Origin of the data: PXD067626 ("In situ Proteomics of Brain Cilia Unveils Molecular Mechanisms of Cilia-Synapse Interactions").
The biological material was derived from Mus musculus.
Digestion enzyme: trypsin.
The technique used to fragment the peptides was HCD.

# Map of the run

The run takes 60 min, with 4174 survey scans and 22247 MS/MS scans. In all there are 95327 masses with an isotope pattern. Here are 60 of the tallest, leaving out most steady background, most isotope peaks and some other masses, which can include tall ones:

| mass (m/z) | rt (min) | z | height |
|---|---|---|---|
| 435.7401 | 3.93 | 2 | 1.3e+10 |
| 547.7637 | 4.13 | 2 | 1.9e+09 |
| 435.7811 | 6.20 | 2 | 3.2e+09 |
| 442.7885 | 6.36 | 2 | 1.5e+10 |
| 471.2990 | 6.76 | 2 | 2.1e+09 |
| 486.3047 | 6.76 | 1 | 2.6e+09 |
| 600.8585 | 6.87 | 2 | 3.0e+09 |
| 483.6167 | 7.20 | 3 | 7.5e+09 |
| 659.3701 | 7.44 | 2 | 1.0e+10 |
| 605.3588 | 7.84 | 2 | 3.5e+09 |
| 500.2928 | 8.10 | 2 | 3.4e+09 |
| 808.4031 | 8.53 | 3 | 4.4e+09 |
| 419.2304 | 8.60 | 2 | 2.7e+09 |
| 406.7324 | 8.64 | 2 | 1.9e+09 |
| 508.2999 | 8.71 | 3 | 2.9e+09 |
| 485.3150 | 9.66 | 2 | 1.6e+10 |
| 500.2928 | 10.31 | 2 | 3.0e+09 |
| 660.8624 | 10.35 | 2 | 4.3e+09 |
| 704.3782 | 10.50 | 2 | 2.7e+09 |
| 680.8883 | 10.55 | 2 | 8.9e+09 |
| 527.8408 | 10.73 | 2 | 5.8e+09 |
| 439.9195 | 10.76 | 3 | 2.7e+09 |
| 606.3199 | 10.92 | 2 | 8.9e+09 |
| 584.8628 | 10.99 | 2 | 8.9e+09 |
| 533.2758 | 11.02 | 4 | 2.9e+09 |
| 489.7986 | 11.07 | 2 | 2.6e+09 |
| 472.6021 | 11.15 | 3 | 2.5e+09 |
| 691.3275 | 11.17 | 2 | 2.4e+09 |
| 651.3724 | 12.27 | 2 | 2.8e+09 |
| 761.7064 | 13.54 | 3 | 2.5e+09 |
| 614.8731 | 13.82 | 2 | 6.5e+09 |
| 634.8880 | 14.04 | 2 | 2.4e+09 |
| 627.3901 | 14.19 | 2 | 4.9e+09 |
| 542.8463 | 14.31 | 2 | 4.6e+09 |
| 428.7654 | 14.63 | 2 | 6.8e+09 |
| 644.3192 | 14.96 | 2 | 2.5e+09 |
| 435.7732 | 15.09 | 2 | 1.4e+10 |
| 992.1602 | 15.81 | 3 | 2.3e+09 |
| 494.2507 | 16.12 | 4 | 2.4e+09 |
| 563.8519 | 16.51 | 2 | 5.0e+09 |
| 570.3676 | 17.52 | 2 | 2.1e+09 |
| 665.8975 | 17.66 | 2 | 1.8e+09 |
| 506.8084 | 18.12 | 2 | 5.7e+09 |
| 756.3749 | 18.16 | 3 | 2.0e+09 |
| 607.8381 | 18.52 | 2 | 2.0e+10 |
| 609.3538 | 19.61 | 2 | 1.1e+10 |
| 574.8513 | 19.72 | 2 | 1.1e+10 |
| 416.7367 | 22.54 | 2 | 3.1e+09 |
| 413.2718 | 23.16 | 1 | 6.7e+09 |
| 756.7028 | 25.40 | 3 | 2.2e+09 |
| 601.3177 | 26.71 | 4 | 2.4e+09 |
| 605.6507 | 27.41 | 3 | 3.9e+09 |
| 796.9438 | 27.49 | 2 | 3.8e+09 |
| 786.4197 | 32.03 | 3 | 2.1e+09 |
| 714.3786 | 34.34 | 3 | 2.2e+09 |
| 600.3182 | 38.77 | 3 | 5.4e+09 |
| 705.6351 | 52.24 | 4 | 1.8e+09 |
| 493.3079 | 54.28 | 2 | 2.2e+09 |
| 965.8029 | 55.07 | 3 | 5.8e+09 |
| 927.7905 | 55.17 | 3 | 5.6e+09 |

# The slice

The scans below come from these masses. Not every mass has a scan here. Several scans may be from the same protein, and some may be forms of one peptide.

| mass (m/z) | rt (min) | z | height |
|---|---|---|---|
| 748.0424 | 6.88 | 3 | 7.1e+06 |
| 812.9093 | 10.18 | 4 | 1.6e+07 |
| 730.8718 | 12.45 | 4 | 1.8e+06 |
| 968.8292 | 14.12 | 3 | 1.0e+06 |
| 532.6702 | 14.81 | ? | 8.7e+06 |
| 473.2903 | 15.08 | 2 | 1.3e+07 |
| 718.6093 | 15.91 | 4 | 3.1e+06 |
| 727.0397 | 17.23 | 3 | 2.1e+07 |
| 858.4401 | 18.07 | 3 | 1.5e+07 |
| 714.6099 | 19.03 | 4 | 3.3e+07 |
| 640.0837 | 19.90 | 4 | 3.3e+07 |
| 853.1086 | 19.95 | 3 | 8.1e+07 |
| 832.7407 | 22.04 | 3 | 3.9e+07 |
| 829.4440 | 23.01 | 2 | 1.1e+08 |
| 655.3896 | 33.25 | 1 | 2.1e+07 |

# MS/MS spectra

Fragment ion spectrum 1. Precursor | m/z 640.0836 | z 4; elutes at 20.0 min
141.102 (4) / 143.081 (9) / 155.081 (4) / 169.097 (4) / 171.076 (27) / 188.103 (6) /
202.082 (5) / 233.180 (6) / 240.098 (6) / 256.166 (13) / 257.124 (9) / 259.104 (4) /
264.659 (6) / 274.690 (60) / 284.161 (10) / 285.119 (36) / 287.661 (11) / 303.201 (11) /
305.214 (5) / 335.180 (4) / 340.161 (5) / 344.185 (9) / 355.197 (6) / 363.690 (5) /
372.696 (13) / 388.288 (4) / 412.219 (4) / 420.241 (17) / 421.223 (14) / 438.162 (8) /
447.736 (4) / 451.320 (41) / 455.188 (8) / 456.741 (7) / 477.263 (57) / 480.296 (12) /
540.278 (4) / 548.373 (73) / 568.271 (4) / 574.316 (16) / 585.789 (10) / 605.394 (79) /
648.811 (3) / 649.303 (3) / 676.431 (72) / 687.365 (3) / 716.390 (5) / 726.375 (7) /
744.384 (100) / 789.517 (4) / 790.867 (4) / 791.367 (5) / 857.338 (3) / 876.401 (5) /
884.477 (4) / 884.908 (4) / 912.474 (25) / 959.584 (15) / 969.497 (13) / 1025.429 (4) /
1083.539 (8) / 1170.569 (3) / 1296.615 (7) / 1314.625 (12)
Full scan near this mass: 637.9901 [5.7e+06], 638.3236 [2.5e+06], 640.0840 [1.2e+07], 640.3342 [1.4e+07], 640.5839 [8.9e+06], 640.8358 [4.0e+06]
Best hit: [TMTpro]-DGPP[Oxidation]GPAGNSGSP[Oxidation]GNP[Oxidation]GIAGPK[TMTpro] (prob. 75%)
Protein: Collagen alpha-1(III) chain (Col3a1, P08121), if the peptide is right
Fragment matches: 451.320 = y1, 548.373 = y2, 274.690 = y2++, 605.394 = y3, 303.201 = y3++, 676.431 = y4, 789.517 = y5, 959.584 = y7, 480.296 = y7++, 420.241 = b1, 477.263 = b2, 574.316 = b3, 687.365 = b4, 744.384 = b5, 912.474 = b7, 969.497 = b8, 1083.539 = b9, 1170.569 = b10, 1314.625 = b12, 726.375 = b5-H2O, 1296.615 = b12-H2O, 716.390 = a5, 884.477 = a7, 141.102 = int. PA-CO, 143.081 = int. P[Oxidation]G-CO, 155.081 = int. GP, 169.097 = int. PA, 171.076 = int. P[Oxidation]G, 202.082 = int. NS, 259.104 = int. GNS, 284.161 = int. P[Oxidation]GI, 285.119 = int. P[Oxidation]GN, 340.161 = int. PAGN, 355.197 = int. P[Oxidation]GIA, 412.219 = int. P[Oxidation]GIAG, 455.188 = int. P[Oxidation]GNP[Oxidation]G, 568.271 = int. P[Oxidation]GNP[Oxidation]GI, 305.214 = intact tag

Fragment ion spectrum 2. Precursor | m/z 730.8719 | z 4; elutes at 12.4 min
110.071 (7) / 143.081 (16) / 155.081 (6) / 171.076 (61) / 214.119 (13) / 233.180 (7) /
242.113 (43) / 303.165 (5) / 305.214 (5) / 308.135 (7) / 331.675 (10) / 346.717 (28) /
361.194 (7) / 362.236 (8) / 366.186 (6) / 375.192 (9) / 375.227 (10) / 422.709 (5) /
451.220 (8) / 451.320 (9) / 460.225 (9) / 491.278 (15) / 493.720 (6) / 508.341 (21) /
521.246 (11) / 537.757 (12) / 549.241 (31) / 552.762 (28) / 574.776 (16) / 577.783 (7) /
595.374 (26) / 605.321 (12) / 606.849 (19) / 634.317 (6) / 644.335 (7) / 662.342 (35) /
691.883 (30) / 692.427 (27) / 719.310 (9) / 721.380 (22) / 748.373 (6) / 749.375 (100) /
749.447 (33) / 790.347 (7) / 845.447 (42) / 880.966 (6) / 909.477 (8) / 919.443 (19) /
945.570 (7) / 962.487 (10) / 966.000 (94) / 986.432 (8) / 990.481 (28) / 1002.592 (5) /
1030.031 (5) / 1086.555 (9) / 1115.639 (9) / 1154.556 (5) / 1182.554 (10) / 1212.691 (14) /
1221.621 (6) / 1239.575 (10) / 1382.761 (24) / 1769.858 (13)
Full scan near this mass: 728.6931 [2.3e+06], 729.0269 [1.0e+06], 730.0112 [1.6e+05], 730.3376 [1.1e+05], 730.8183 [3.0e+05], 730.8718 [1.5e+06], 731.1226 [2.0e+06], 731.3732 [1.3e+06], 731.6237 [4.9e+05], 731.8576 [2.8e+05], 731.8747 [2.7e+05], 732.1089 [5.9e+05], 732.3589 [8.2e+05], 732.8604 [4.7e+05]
Best hit: [TMTpro]-GENGSP[Oxidation]GAP[Oxidation]GAP[Oxidation]GHP[Oxidation]GPP[Oxidation]GPVGPSGK[TMTpro] (prob. 70%)
Protein: Collagen alpha-1(III) chain (Col3a1, P08121), if the peptide is right
Fragment matches: 451.320 = y1, 508.341 = y2, 595.374 = y3, 692.427 = y4, 346.717 = y4++, 749.447 = y5, 375.227 = y5++, 945.570 = y7, 1002.592 = y8, 1115.639 = y9, 1212.691 = y10, 606.849 = y10++, 1382.761 = y12, 691.883 = y12++, 845.447 = y15++, 880.966 = y16++, 909.477 = y17++, 966.000 = y18++, 644.335 = y18+++, 1030.031 = y20++, 1086.555 = y21++, 362.236 = b1, 491.278 = b2, 605.321 = b3, 662.342 = b4, 749.375 = b5, 919.443 = b7, 990.481 = b8, 1154.556 = b23-H2O++, 721.380 = a5, 962.487 = a8, 143.081 = int. P[Oxidation]G-CO, 155.081 = int. GP, 171.076 = int. P[Oxidation]G, 242.113 = int. P[Oxidation]GA, 308.135 = int. P[Oxidation]GH, 549.241 = int. P[Oxidation]GAP[Oxidation]GH, 110.071 = immonium H, 305.214 = intact tag

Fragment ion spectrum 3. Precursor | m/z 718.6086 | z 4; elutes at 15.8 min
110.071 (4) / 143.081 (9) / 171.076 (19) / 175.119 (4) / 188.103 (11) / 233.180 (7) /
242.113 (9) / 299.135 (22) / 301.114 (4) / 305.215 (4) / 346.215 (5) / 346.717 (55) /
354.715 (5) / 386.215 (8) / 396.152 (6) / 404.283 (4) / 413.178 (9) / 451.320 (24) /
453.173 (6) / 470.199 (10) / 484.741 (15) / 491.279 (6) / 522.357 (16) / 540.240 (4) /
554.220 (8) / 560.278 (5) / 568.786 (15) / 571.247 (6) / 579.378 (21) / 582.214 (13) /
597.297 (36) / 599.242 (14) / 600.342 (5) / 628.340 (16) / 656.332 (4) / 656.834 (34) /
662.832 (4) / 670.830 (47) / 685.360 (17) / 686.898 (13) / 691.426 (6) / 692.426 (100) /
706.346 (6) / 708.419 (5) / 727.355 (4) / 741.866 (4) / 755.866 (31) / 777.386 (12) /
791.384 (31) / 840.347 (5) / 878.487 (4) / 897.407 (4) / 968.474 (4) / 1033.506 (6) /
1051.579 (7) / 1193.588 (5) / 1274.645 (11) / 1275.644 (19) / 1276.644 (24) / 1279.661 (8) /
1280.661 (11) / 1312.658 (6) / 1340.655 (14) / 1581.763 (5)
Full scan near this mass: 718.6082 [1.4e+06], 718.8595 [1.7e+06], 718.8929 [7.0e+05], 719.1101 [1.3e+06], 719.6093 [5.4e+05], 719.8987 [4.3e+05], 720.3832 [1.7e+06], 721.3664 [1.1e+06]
Best hit: [TMTpro]-GEHGP[Oxidation]P[Oxidation]GPAGFP[Oxidation]GAP[Oxidation]GQNGEP[Oxidation]GAK[TMTpro] (prob. 75%)
Protein: Collagen alpha-1(III) chain (Col3a1, P08121), if the peptide is right
Fragment matches: 451.320 = y1, 522.357 = y2, 579.378 = y3, 692.426 = y4, 346.717 = y4++, 878.487 = y6, 491.279 = b2, 628.340 = b3, 685.360 = b4, 968.474 = b7, 484.741 = b7++, 568.786 = b9++, 1193.588 = b10, 597.297 = b10++, 1340.655 = b11, 670.830 = b11++, 727.355 = b12++, 755.866 = b13++, 1581.763 = b14, 791.384 = b14++, 600.342 = a3, 1312.658 = a11, 143.081 = int. GP[Oxidation]-CO, 171.076 = int. GP[Oxidation], 242.113 = int. P[Oxidation]GA, 299.135 = int. P[Oxidation]GQ, 301.114 = int. NGE, 413.178 = int. P[Oxidation]GQN, 470.199 = int. P[Oxidation]GQNG, 540.240 = int. P[Oxidation]GAP[Oxidation]GQ, 599.242 = int. P[Oxidation]GQNGE, 110.071 = immonium H, 305.215 = intact tag

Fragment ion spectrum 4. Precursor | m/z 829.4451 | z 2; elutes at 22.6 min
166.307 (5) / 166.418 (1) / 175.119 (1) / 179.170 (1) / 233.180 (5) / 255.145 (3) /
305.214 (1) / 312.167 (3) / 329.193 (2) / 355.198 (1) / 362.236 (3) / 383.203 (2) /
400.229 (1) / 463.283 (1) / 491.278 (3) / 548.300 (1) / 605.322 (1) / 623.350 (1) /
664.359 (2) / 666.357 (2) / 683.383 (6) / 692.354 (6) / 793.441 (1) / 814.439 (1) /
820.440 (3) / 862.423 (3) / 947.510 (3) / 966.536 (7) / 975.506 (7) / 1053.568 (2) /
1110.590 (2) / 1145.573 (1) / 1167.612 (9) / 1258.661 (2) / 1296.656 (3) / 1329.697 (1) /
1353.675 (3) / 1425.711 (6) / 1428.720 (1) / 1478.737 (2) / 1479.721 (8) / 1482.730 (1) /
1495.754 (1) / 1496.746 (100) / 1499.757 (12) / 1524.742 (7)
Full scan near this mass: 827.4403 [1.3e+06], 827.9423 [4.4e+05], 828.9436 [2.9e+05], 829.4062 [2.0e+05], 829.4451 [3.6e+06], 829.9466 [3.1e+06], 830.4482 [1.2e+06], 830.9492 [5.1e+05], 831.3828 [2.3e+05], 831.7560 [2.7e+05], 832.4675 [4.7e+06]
Best hit: [TMTpro]-GEGGSP[Oxidation]GLP[Oxidation]GIAGPR (prob. 75%)
Protein: Collagen alpha-1(III) chain (Col3a1, P08121), if the peptide is right
Fragment matches: 175.119 = y1, 329.193 = y3, 400.229 = y4, 683.383 = y7, 966.536 = y10, 1053.568 = y11, 1110.590 = y12, 1167.612 = y13, 1296.656 = y14, 362.236 = b1, 491.278 = b2, 548.300 = b3, 605.322 = b4, 692.354 = b5, 862.423 = b7, 975.506 = b8, 1145.573 = b10, 1258.661 = b11, 1329.697 = b12, 255.145 = y2-NH3, 312.167 = y3-NH3, 383.203 = y4-NH3, 666.357 = y7-NH3, 463.283 = a2, 664.359 = a5, 947.510 = a8, 820.440 = p-H2O++, 355.198 = int. P[Oxidation]GIA, 305.214 = intact tag

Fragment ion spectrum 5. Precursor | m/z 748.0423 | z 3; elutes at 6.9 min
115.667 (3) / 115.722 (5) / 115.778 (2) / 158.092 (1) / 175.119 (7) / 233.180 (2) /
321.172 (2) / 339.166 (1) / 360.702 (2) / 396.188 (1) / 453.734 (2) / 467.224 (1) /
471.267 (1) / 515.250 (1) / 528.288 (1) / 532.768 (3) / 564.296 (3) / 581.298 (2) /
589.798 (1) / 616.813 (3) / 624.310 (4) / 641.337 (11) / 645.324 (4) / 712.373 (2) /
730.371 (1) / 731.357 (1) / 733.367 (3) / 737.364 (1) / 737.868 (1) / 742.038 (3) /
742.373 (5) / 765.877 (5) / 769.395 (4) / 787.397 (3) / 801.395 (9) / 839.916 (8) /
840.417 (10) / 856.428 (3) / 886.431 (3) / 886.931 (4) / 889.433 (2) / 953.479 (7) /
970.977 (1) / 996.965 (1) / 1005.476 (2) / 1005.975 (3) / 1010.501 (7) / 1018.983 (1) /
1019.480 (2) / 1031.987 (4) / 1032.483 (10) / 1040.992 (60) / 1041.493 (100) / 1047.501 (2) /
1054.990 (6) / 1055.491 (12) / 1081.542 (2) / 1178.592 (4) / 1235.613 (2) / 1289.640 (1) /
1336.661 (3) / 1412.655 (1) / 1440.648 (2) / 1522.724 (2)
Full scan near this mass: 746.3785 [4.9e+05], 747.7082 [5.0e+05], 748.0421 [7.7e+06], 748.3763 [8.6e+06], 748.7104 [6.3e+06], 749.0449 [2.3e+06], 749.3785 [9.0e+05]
Best hit: [TMTpro]-SGDRGETGPAGPSGAP[Oxidation]GPAGAR (prob. 90%)
Protein: Collagen alpha-1(III) chain (Col3a1, P08121)
Fragment matches: 175.119 = y1, 471.267 = y5, 528.288 = y6, 641.337 = y7, 321.172 = y7++, 712.373 = y8, 769.395 = y9, 856.428 = y10, 953.479 = y11, 1010.501 = y12, 1081.542 = y13, 1178.592 = y14, 589.798 = y14++, 1235.613 = y15, 1336.661 = y16, 1522.724 = y18, 839.916 = y19++, 564.296 = b3, 360.702 = b4++, 453.734 = b6++, 532.768 = b8++, 581.298 = b9++, 616.813 = b10++, 1289.640 = b11, 645.324 = b11++, 737.364 = b13++, 765.877 = b14++, 801.395 = b15++, 886.431 = b17++, 158.092 = y1-NH3, 624.310 = y7-NH3, 889.433 = b6-NH3, 1047.501 = b8-NH3, 742.038 = p-H2O+++, 742.373 = p-NH3+++, 339.166 = int. AP[Oxidation]GP, 396.188 = int. P[Oxidation]GPAG, 467.224 = int. PAGPSG, 737.868 = b13++ 13C, 840.417 = y19++ 13C, 886.931 = b17++ 13C

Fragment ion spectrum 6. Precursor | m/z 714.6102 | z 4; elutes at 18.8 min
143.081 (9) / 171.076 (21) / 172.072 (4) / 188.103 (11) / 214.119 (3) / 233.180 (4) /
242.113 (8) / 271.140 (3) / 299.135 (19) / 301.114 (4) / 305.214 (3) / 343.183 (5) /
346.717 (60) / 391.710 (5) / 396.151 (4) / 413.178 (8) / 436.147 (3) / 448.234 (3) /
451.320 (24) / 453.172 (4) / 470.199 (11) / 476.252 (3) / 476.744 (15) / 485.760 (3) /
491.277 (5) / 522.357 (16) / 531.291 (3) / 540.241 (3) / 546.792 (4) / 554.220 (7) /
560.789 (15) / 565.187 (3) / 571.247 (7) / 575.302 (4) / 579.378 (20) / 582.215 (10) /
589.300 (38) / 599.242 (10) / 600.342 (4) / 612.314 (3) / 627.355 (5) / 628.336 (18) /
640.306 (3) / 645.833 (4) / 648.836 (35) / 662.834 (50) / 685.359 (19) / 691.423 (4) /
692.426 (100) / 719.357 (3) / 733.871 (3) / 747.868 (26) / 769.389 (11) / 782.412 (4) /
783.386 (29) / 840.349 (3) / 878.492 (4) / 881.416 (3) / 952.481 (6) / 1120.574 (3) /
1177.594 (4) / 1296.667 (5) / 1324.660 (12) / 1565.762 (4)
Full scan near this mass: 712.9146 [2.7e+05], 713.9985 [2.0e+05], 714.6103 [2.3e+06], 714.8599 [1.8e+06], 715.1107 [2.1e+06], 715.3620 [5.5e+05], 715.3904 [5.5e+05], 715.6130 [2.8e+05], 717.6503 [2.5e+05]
Best hit: [TMTpro]-GEHGPP[Oxidation]GPAGFP[Oxidation]GAP[Oxidation]GQNGEP[Oxidation]GAK[TMTpro] (prob. 75%)
Protein: Collagen alpha-1(III) chain (Col3a1, P08121), if the peptide is right
Fragment matches: 451.320 = y1, 522.357 = y2, 579.378 = y3, 692.426 = y4, 346.717 = y4++, 878.492 = y6, 645.833 = y10++, 491.277 = b2, 628.336 = b3, 685.359 = b4, 343.183 = b4++, 782.412 = b5, 391.710 = b5++, 448.234 = b6++, 952.481 = b7, 476.744 = b7++, 1120.574 = b9, 560.789 = b9++, 1177.594 = b10, 589.300 = b10++, 1324.660 = b11, 662.834 = b11++, 719.357 = b12++, 747.868 = b13++, 1565.762 = b14, 783.386 = b14++, 600.342 = a3, 1296.667 = a11, 143.081 = int. P[Oxidation]G-CO, 171.076 = int. P[Oxidation]G, 172.072 = int. NG, 242.113 = int. P[Oxidation]GA, 299.135 = int. P[Oxidation]GQ, 301.114 = int. NGE, 413.178 = int. P[Oxidation]GQN, 470.199 = int. P[Oxidation]GQNG, 540.241 = int. P[Oxidation]GAP[Oxidation]GQ, 599.242 = int. P[Oxidation]GQNGE, 305.214 = intact tag

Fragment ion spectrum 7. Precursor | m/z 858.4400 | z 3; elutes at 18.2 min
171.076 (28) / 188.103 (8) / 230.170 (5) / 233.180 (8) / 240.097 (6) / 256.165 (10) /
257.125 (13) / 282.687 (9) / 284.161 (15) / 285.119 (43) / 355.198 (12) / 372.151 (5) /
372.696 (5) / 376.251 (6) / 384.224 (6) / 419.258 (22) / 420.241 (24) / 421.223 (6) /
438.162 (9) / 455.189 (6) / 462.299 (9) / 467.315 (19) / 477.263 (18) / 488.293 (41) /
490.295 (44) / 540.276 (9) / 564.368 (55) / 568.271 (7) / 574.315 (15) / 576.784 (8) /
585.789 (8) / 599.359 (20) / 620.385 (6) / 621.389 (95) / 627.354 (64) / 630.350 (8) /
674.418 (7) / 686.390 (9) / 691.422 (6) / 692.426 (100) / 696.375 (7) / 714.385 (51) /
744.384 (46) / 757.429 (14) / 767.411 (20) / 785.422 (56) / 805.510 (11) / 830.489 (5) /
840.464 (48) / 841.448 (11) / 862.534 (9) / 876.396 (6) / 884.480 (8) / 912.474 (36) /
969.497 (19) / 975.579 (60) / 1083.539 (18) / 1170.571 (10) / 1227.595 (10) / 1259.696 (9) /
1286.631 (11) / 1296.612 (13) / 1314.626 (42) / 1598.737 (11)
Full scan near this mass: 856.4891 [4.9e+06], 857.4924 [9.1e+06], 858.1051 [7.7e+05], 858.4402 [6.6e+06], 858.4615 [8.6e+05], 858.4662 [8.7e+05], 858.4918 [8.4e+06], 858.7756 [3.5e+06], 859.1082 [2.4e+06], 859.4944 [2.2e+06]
Best hit: [TMTpro]-DGPP[Oxidation]GPAGNSGSP[Oxidation]GNP[Oxidation]GIAGP[Oxidation]K[TMTpro] (prob. 75%)
Protein: Collagen alpha-1(III) chain (Col3a1, P08121), if the peptide is right
Fragment matches: 564.368 = y2, 282.687 = y2++, 621.389 = y3, 692.426 = y4, 805.510 = y5, 862.534 = y6, 975.579 = y7, 488.293 = y7++, 1259.696 = y10, 630.350 = y10++, 420.241 = b1, 477.263 = b2, 574.315 = b3, 744.384 = b5, 912.474 = b7, 969.497 = b8, 1083.539 = b9, 1170.571 = b10, 1227.595 = b11, 1314.626 = b12, 1598.737 = b15, 674.418 = y4-H2O, 1296.612 = b12-H2O, 884.480 = a7, 1286.631 = a12, 171.076 = int. P[Oxidation]G, 284.161 = int. P[Oxidation]GI, 285.119 = int. P[Oxidation]GN, 355.198 = int. P[Oxidation]GIA, 372.151 = int. SP[Oxidation]GN, 455.189 = int. P[Oxidation]GNP[Oxidation]G, 568.271 = int. P[Oxidation]GNP[Oxidation]GI

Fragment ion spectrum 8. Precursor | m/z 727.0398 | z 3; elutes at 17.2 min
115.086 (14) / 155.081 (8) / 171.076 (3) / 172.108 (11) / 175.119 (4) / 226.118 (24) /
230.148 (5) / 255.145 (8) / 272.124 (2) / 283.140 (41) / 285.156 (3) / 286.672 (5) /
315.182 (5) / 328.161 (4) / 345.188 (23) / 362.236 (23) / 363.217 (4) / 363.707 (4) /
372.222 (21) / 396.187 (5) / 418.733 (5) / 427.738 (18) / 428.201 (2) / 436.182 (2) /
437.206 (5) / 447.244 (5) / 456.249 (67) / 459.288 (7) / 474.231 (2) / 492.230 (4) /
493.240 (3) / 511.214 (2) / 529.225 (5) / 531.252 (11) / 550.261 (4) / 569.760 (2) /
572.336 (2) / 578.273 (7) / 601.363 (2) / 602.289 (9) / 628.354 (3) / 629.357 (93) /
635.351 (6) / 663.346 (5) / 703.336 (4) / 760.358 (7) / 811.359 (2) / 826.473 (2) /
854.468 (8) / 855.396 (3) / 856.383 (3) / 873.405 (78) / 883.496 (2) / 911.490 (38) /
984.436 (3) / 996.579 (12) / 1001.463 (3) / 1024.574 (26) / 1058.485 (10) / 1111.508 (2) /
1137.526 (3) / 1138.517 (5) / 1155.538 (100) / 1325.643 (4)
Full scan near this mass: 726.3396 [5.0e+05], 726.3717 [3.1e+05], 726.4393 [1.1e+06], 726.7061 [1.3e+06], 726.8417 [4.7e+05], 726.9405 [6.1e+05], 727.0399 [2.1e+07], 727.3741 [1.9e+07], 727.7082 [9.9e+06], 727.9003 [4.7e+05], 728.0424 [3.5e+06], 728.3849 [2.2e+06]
Best hit: [TMTpro]-GPP[Oxidation]GPQGLPGQP[Oxidation]GTAGEP[Oxidation]GR (prob. 75%)
Protein: Collagen alpha-1(III) chain (Col3a1, P08121), if the peptide is right
Fragment matches: 175.119 = y1, 345.188 = y3, 474.231 = y4, 531.252 = y5, 602.289 = y6, 703.336 = y7, 760.358 = y8, 873.405 = y9, 437.206 = y9++, 1001.463 = y10, 1058.485 = y11, 1155.538 = y12, 578.273 = y12++, 1325.643 = y14, 362.236 = b1, 459.288 = b2, 572.336 = b3, 629.357 = b4, 854.468 = b6, 911.490 = b7, 1024.574 = b8, 328.161 = y3-NH3, 855.396 = y9-H2O, 856.383 = y9-NH3, 428.201 = y9-H2O++, 984.436 = y10-NH3, 492.230 = y10-H2O++, 1137.526 = y12-H2O, 1138.517 = y12-NH3, 569.760 = y12-NH3++, 601.363 = a4, 826.473 = a6, 883.496 = a7, 996.579 = a8, 155.081 = int. GP, 171.076 = int. P[Oxidation]G, 226.118 = int. PQ, 272.124 = int. P[Oxidation]GT, 283.140 = int. GPQ, 396.187 = int. P[Oxidation]GPQ, 493.240 = int. PP[Oxidation]GPQ, 529.225 = int. P[Oxidation]GTAGE, 550.261 = int. PP[Oxidation]GPQG

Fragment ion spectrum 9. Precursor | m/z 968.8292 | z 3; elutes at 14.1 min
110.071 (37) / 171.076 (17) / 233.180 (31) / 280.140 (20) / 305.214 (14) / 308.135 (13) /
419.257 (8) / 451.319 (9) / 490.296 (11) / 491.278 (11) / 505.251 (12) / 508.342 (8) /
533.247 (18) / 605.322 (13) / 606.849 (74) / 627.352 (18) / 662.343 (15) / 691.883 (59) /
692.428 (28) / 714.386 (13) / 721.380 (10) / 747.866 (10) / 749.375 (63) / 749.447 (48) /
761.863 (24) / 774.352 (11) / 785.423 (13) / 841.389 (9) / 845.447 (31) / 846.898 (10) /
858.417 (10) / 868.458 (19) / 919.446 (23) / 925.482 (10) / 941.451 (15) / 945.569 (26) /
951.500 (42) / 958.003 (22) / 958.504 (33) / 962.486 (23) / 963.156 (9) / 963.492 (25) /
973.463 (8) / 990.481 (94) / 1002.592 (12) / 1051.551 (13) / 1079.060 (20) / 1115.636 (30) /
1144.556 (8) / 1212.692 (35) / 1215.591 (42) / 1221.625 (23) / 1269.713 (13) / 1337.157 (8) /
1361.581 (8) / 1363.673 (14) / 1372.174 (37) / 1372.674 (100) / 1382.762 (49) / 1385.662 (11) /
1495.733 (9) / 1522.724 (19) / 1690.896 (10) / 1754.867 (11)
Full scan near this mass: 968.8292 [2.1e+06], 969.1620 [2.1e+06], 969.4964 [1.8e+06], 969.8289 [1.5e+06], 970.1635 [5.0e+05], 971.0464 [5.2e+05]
Best hit: [TMTpro]-GENGSP[Oxidation]GAPGAP[Oxidation]GHP[Oxidation]GPP[Oxidation]GPVGPSGK[TMTpro] (prob. 75%)
Protein: Collagen alpha-1(III) chain (Col3a1, P08121), if the peptide is right
Fragment matches: 451.319 = y1, 508.342 = y2, 692.428 = y4, 749.447 = y5, 945.569 = y7, 1002.592 = y8, 1115.636 = y9, 1212.692 = y10, 606.849 = y10++, 1269.713 = y11, 1382.762 = y12, 691.883 = y12++, 845.447 = y15++, 958.003 = y18++, 491.278 = b2, 605.322 = b3, 662.343 = b4, 749.375 = b5, 919.446 = b7, 990.481 = b8, 1144.556 = b10, 1215.591 = b11, 1385.662 = b13, 1522.724 = b14, 761.863 = b14++, 846.898 = b16++, 973.463 = b8-NH3, 721.380 = a5, 962.486 = a8, 963.156 = p-NH3+++, 171.076 = int. P[Oxidation]G, 308.135 = int. P[Oxidation]GH, 533.247 = int. PGAP[Oxidation]GH, 110.071 = immonium H, 305.214 = intact tag, 958.504 = y18++ 13C, 963.492 = p-NH3+++ 13C

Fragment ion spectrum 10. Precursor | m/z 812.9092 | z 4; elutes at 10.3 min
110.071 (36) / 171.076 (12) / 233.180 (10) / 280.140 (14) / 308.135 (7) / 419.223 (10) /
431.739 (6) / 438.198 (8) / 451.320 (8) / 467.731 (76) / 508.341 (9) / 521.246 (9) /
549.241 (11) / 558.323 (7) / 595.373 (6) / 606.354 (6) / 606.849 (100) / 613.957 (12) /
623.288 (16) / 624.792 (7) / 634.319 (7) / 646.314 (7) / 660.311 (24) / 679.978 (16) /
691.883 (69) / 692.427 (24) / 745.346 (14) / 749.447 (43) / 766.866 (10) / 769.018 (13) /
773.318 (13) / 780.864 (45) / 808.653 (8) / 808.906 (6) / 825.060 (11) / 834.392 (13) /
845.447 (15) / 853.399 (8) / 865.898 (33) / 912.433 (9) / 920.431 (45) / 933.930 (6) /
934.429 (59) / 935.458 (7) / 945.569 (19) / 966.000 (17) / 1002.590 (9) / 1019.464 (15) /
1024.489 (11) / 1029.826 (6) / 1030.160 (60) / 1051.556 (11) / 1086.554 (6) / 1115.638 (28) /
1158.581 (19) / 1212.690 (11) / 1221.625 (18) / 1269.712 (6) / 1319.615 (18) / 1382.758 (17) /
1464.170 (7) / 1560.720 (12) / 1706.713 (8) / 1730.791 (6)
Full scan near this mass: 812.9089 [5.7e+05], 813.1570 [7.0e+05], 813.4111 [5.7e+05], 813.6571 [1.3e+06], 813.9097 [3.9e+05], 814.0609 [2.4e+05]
Best hit: [TMTpro]-GDRGENGSP[Oxidation]GAP[Oxidation]GAP[Oxidation]GHP[Oxidation]GPP[Oxidation]GPVGPSGK[TMTpro] (prob. 65%)
Protein: Collagen alpha-1(III) chain (Col3a1, P08121), if the peptide is right
Fragment matches: 451.320 = y1, 508.341 = y2, 595.373 = y3, 692.427 = y4, 749.447 = y5, 945.569 = y7, 1002.590 = y8, 1115.638 = y9, 558.323 = y9++, 1212.690 = y10, 606.849 = y10++, 1269.712 = y11, 1382.758 = y12, 691.883 = y12++, 845.447 = y15++, 966.000 = y18++, 1086.554 = y21++, 1158.581 = y23++, 933.930 = b17++, 808.653 = p-NH3++++, 308.135 = int. P[Oxidation]GH, 438.198 = int. P[Oxidation]GPP[Oxidation]G, 549.241 = int. P[Oxidation]GAP[Oxidation]GH, 110.071 = immonium H, 808.906 = p-NH3++++ 13C

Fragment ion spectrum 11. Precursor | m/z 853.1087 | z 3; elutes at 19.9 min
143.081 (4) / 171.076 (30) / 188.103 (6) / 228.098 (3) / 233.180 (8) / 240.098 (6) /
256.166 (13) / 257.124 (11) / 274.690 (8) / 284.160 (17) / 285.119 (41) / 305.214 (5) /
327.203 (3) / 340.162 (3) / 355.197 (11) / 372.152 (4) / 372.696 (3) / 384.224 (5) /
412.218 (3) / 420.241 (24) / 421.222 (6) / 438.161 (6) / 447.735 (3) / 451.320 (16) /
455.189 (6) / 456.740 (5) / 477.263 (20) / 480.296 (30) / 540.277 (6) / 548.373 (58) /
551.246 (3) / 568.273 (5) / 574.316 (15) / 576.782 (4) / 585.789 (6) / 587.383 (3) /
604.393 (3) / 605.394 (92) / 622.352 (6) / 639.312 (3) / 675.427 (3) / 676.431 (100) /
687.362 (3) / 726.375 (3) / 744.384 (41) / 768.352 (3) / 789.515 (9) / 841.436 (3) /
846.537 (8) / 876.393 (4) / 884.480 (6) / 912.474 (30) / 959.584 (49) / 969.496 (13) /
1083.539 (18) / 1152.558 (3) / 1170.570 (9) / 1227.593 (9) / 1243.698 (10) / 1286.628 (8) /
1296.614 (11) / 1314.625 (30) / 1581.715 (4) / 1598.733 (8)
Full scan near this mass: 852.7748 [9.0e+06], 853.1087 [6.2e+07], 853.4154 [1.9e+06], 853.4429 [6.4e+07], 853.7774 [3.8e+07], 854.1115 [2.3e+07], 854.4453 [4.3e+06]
Best hit: [TMTpro]-DGPP[Oxidation]GPAGNSGSP[Oxidation]GNP[Oxidation]GIAGPK[TMTpro] (prob. 75%)
Protein: Collagen alpha-1(III) chain (Col3a1, P08121), if the peptide is right
Fragment matches: 451.320 = y1, 548.373 = y2, 274.690 = y2++, 605.394 = y3, 676.431 = y4, 789.515 = y5, 846.537 = y6, 959.584 = y7, 480.296 = y7++, 1243.698 = y10, 622.352 = y10++, 420.241 = b1, 477.263 = b2, 574.316 = b3, 687.362 = b4, 744.384 = b5, 841.436 = b6, 912.474 = b7, 969.496 = b8, 1083.539 = b9, 1170.570 = b10, 1227.593 = b11, 1314.625 = b12, 1598.733 = b15, 587.383 = y3-H2O, 726.375 = b5-H2O, 1152.558 = b10-H2O, 1296.614 = b12-H2O, 1581.715 = b15-NH3, 884.480 = a7, 1286.628 = a12, 143.081 = int. P[Oxidation]G-CO, 171.076 = int. P[Oxidation]G, 228.098 = int. NP[Oxidation], 284.160 = int. P[Oxidation]GI, 285.119 = int. P[Oxidation]GN, 340.162 = int. PAGN, 355.197 = int. P[Oxidation]GIA, 372.152 = int. SP[Oxidation]GN, 412.218 = int. P[Oxidation]GIAG, 455.189 = int. P[Oxidation]GNP[Oxidation]G, 568.273 = int. P[Oxidation]GNP[Oxidation]GI, 305.214 = intact tag

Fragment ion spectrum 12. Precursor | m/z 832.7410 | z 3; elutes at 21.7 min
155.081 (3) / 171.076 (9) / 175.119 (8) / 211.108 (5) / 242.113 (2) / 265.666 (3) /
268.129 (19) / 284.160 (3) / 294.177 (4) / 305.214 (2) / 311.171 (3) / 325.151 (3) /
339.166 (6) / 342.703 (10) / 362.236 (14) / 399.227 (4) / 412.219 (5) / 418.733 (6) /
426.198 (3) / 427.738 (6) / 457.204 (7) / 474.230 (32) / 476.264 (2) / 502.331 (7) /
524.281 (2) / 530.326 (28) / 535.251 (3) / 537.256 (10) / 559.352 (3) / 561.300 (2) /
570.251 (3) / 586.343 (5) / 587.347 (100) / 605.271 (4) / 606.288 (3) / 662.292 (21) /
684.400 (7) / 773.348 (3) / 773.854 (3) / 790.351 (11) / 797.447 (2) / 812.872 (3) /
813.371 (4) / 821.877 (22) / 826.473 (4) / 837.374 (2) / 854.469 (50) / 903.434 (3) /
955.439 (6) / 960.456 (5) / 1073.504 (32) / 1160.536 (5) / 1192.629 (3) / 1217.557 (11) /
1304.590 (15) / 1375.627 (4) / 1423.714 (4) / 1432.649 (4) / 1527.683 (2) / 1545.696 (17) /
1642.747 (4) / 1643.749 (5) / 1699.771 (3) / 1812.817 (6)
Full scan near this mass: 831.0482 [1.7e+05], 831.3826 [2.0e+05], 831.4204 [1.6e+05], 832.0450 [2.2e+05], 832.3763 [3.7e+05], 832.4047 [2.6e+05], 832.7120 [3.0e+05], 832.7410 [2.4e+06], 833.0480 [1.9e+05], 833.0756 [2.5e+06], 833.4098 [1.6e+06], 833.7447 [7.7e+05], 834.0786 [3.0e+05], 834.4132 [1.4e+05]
Best hit: [TMTpro]-GPAGPP[Oxidation]GPP[Oxidation]GASGSP[Oxidation]GLQGMP[Oxidation]GER (prob. 75%)
Protein: Collagen alpha-1(III) chain (Col3a1, P08121), if the peptide is right
Fragment matches: 175.119 = y1, 474.230 = y4, 605.271 = y5, 662.292 = y6, 790.351 = y7, 903.434 = y8, 960.456 = y9, 1073.504 = y10, 537.256 = y10++, 1160.536 = y11, 1217.557 = y12, 1304.590 = y13, 1375.627 = y14, 1432.649 = y15, 1545.696 = y16, 773.348 = y16++, 1642.747 = y17, 821.877 = y17++, 1699.771 = y18, 1812.817 = y19, 955.439 = y20++, 362.236 = b1, 530.326 = b3, 587.347 = b4, 684.400 = b5, 797.447 = b6, 854.469 = b7, 1192.629 = b11, 1423.714 = b14, 457.204 = y4-NH3, 1527.683 = y16-H2O, 812.872 = y17-H2O++, 813.371 = y17-NH3++, 502.331 = a3, 559.352 = a4, 826.473 = a7, 155.081 = int. GP, 171.076 = int. P[Oxidation]G, 211.108 = int. PP[Oxidation], 242.113 = int. P[Oxidation]GA, 268.129 = int. GPP[Oxidation], 284.160 = int. P[Oxidation]GL, 325.151 = int. GPP[Oxidation]G, 339.166 = int. AGPP[Oxidation], 412.219 = int. P[Oxidation]GLQ, 426.198 = int. PP[Oxidation]GAS, 535.251 = int. PP[Oxidation]GPP[Oxidation]G, 305.214 = intact tag, 773.854 = y16++ 13C, 1643.749 = y17 13C

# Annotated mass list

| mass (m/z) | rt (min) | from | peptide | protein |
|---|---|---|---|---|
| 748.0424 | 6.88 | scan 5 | [TMTpro]-SGDRGETGPAGPSGAP[Oxidation]GPAGAR | Col3a1 |
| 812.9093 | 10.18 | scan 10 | [TMTpro]-GDRGENGSP[Oxidation]GAP[Oxidation]GAP[Oxidation]GHP[Oxidation]GPP[Oxidation]GPVGPSGK[TMTpro] (uncertain) | Col3a1, if the peptide is right |
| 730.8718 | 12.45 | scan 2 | [TMTpro]-GENGSP[Oxidation]GAP[Oxidation]GAP[Oxidation]GHP[Oxidation]GPP[Oxidation]GPVGPSGK[TMTpro] (uncertain) | Col3a1, if the peptide is right |
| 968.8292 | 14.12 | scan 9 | [TMTpro]-GENGSP[Oxidation]GAPGAP[Oxidation]GHP[Oxidation]GPP[Oxidation]GPVGPSGK[TMTpro] (uncertain) | Col3a1, if the peptide is right |
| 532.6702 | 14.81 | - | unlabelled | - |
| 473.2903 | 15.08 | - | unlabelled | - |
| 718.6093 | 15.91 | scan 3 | [TMTpro]-GEHGP[Oxidation]P[Oxidation]GPAGFP[Oxidation]GAP[Oxidation]GQNGEP[Oxidation]GAK[TMTpro] (uncertain) | Col3a1, if the peptide is right |
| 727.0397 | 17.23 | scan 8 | [TMTpro]-GPP[Oxidation]GPQGLPGQP[Oxidation]GTAGEP[Oxidation]GR (uncertain) | Col3a1, if the peptide is right |
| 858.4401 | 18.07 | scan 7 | [TMTpro]-DGPP[Oxidation]GPAGNSGSP[Oxidation]GNP[Oxidation]GIAGP[Oxidation]K[TMTpro] (uncertain) | Col3a1, if the peptide is right |
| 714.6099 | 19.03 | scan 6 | [TMTpro]-GEHGPP[Oxidation]GPAGFP[Oxidation]GAP[Oxidation]GQNGEP[Oxidation]GAK[TMTpro] (uncertain) | Col3a1, if the peptide is right |
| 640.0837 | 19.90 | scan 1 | [TMTpro]-DGPP[Oxidation]GPAGNSGSP[Oxidation]GNP[Oxidation]GIAGPK[TMTpro] (uncertain) | Col3a1, if the peptide is right |
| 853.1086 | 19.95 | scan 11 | [TMTpro]-DGPP[Oxidation]GPAGNSGSP[Oxidation]GNP[Oxidation]GIAGPK[TMTpro] (uncertain) | Col3a1, if the peptide is right |
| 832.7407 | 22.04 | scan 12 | [TMTpro]-GPAGPP[Oxidation]GPP[Oxidation]GASGSP[Oxidation]GLQGMP[Oxidation]GER (uncertain) | Col3a1, if the peptide is right |
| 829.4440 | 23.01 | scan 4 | [TMTpro]-GEGGSP[Oxidation]GLP[Oxidation]GIAGPR (uncertain) | Col3a1, if the peptide is right |
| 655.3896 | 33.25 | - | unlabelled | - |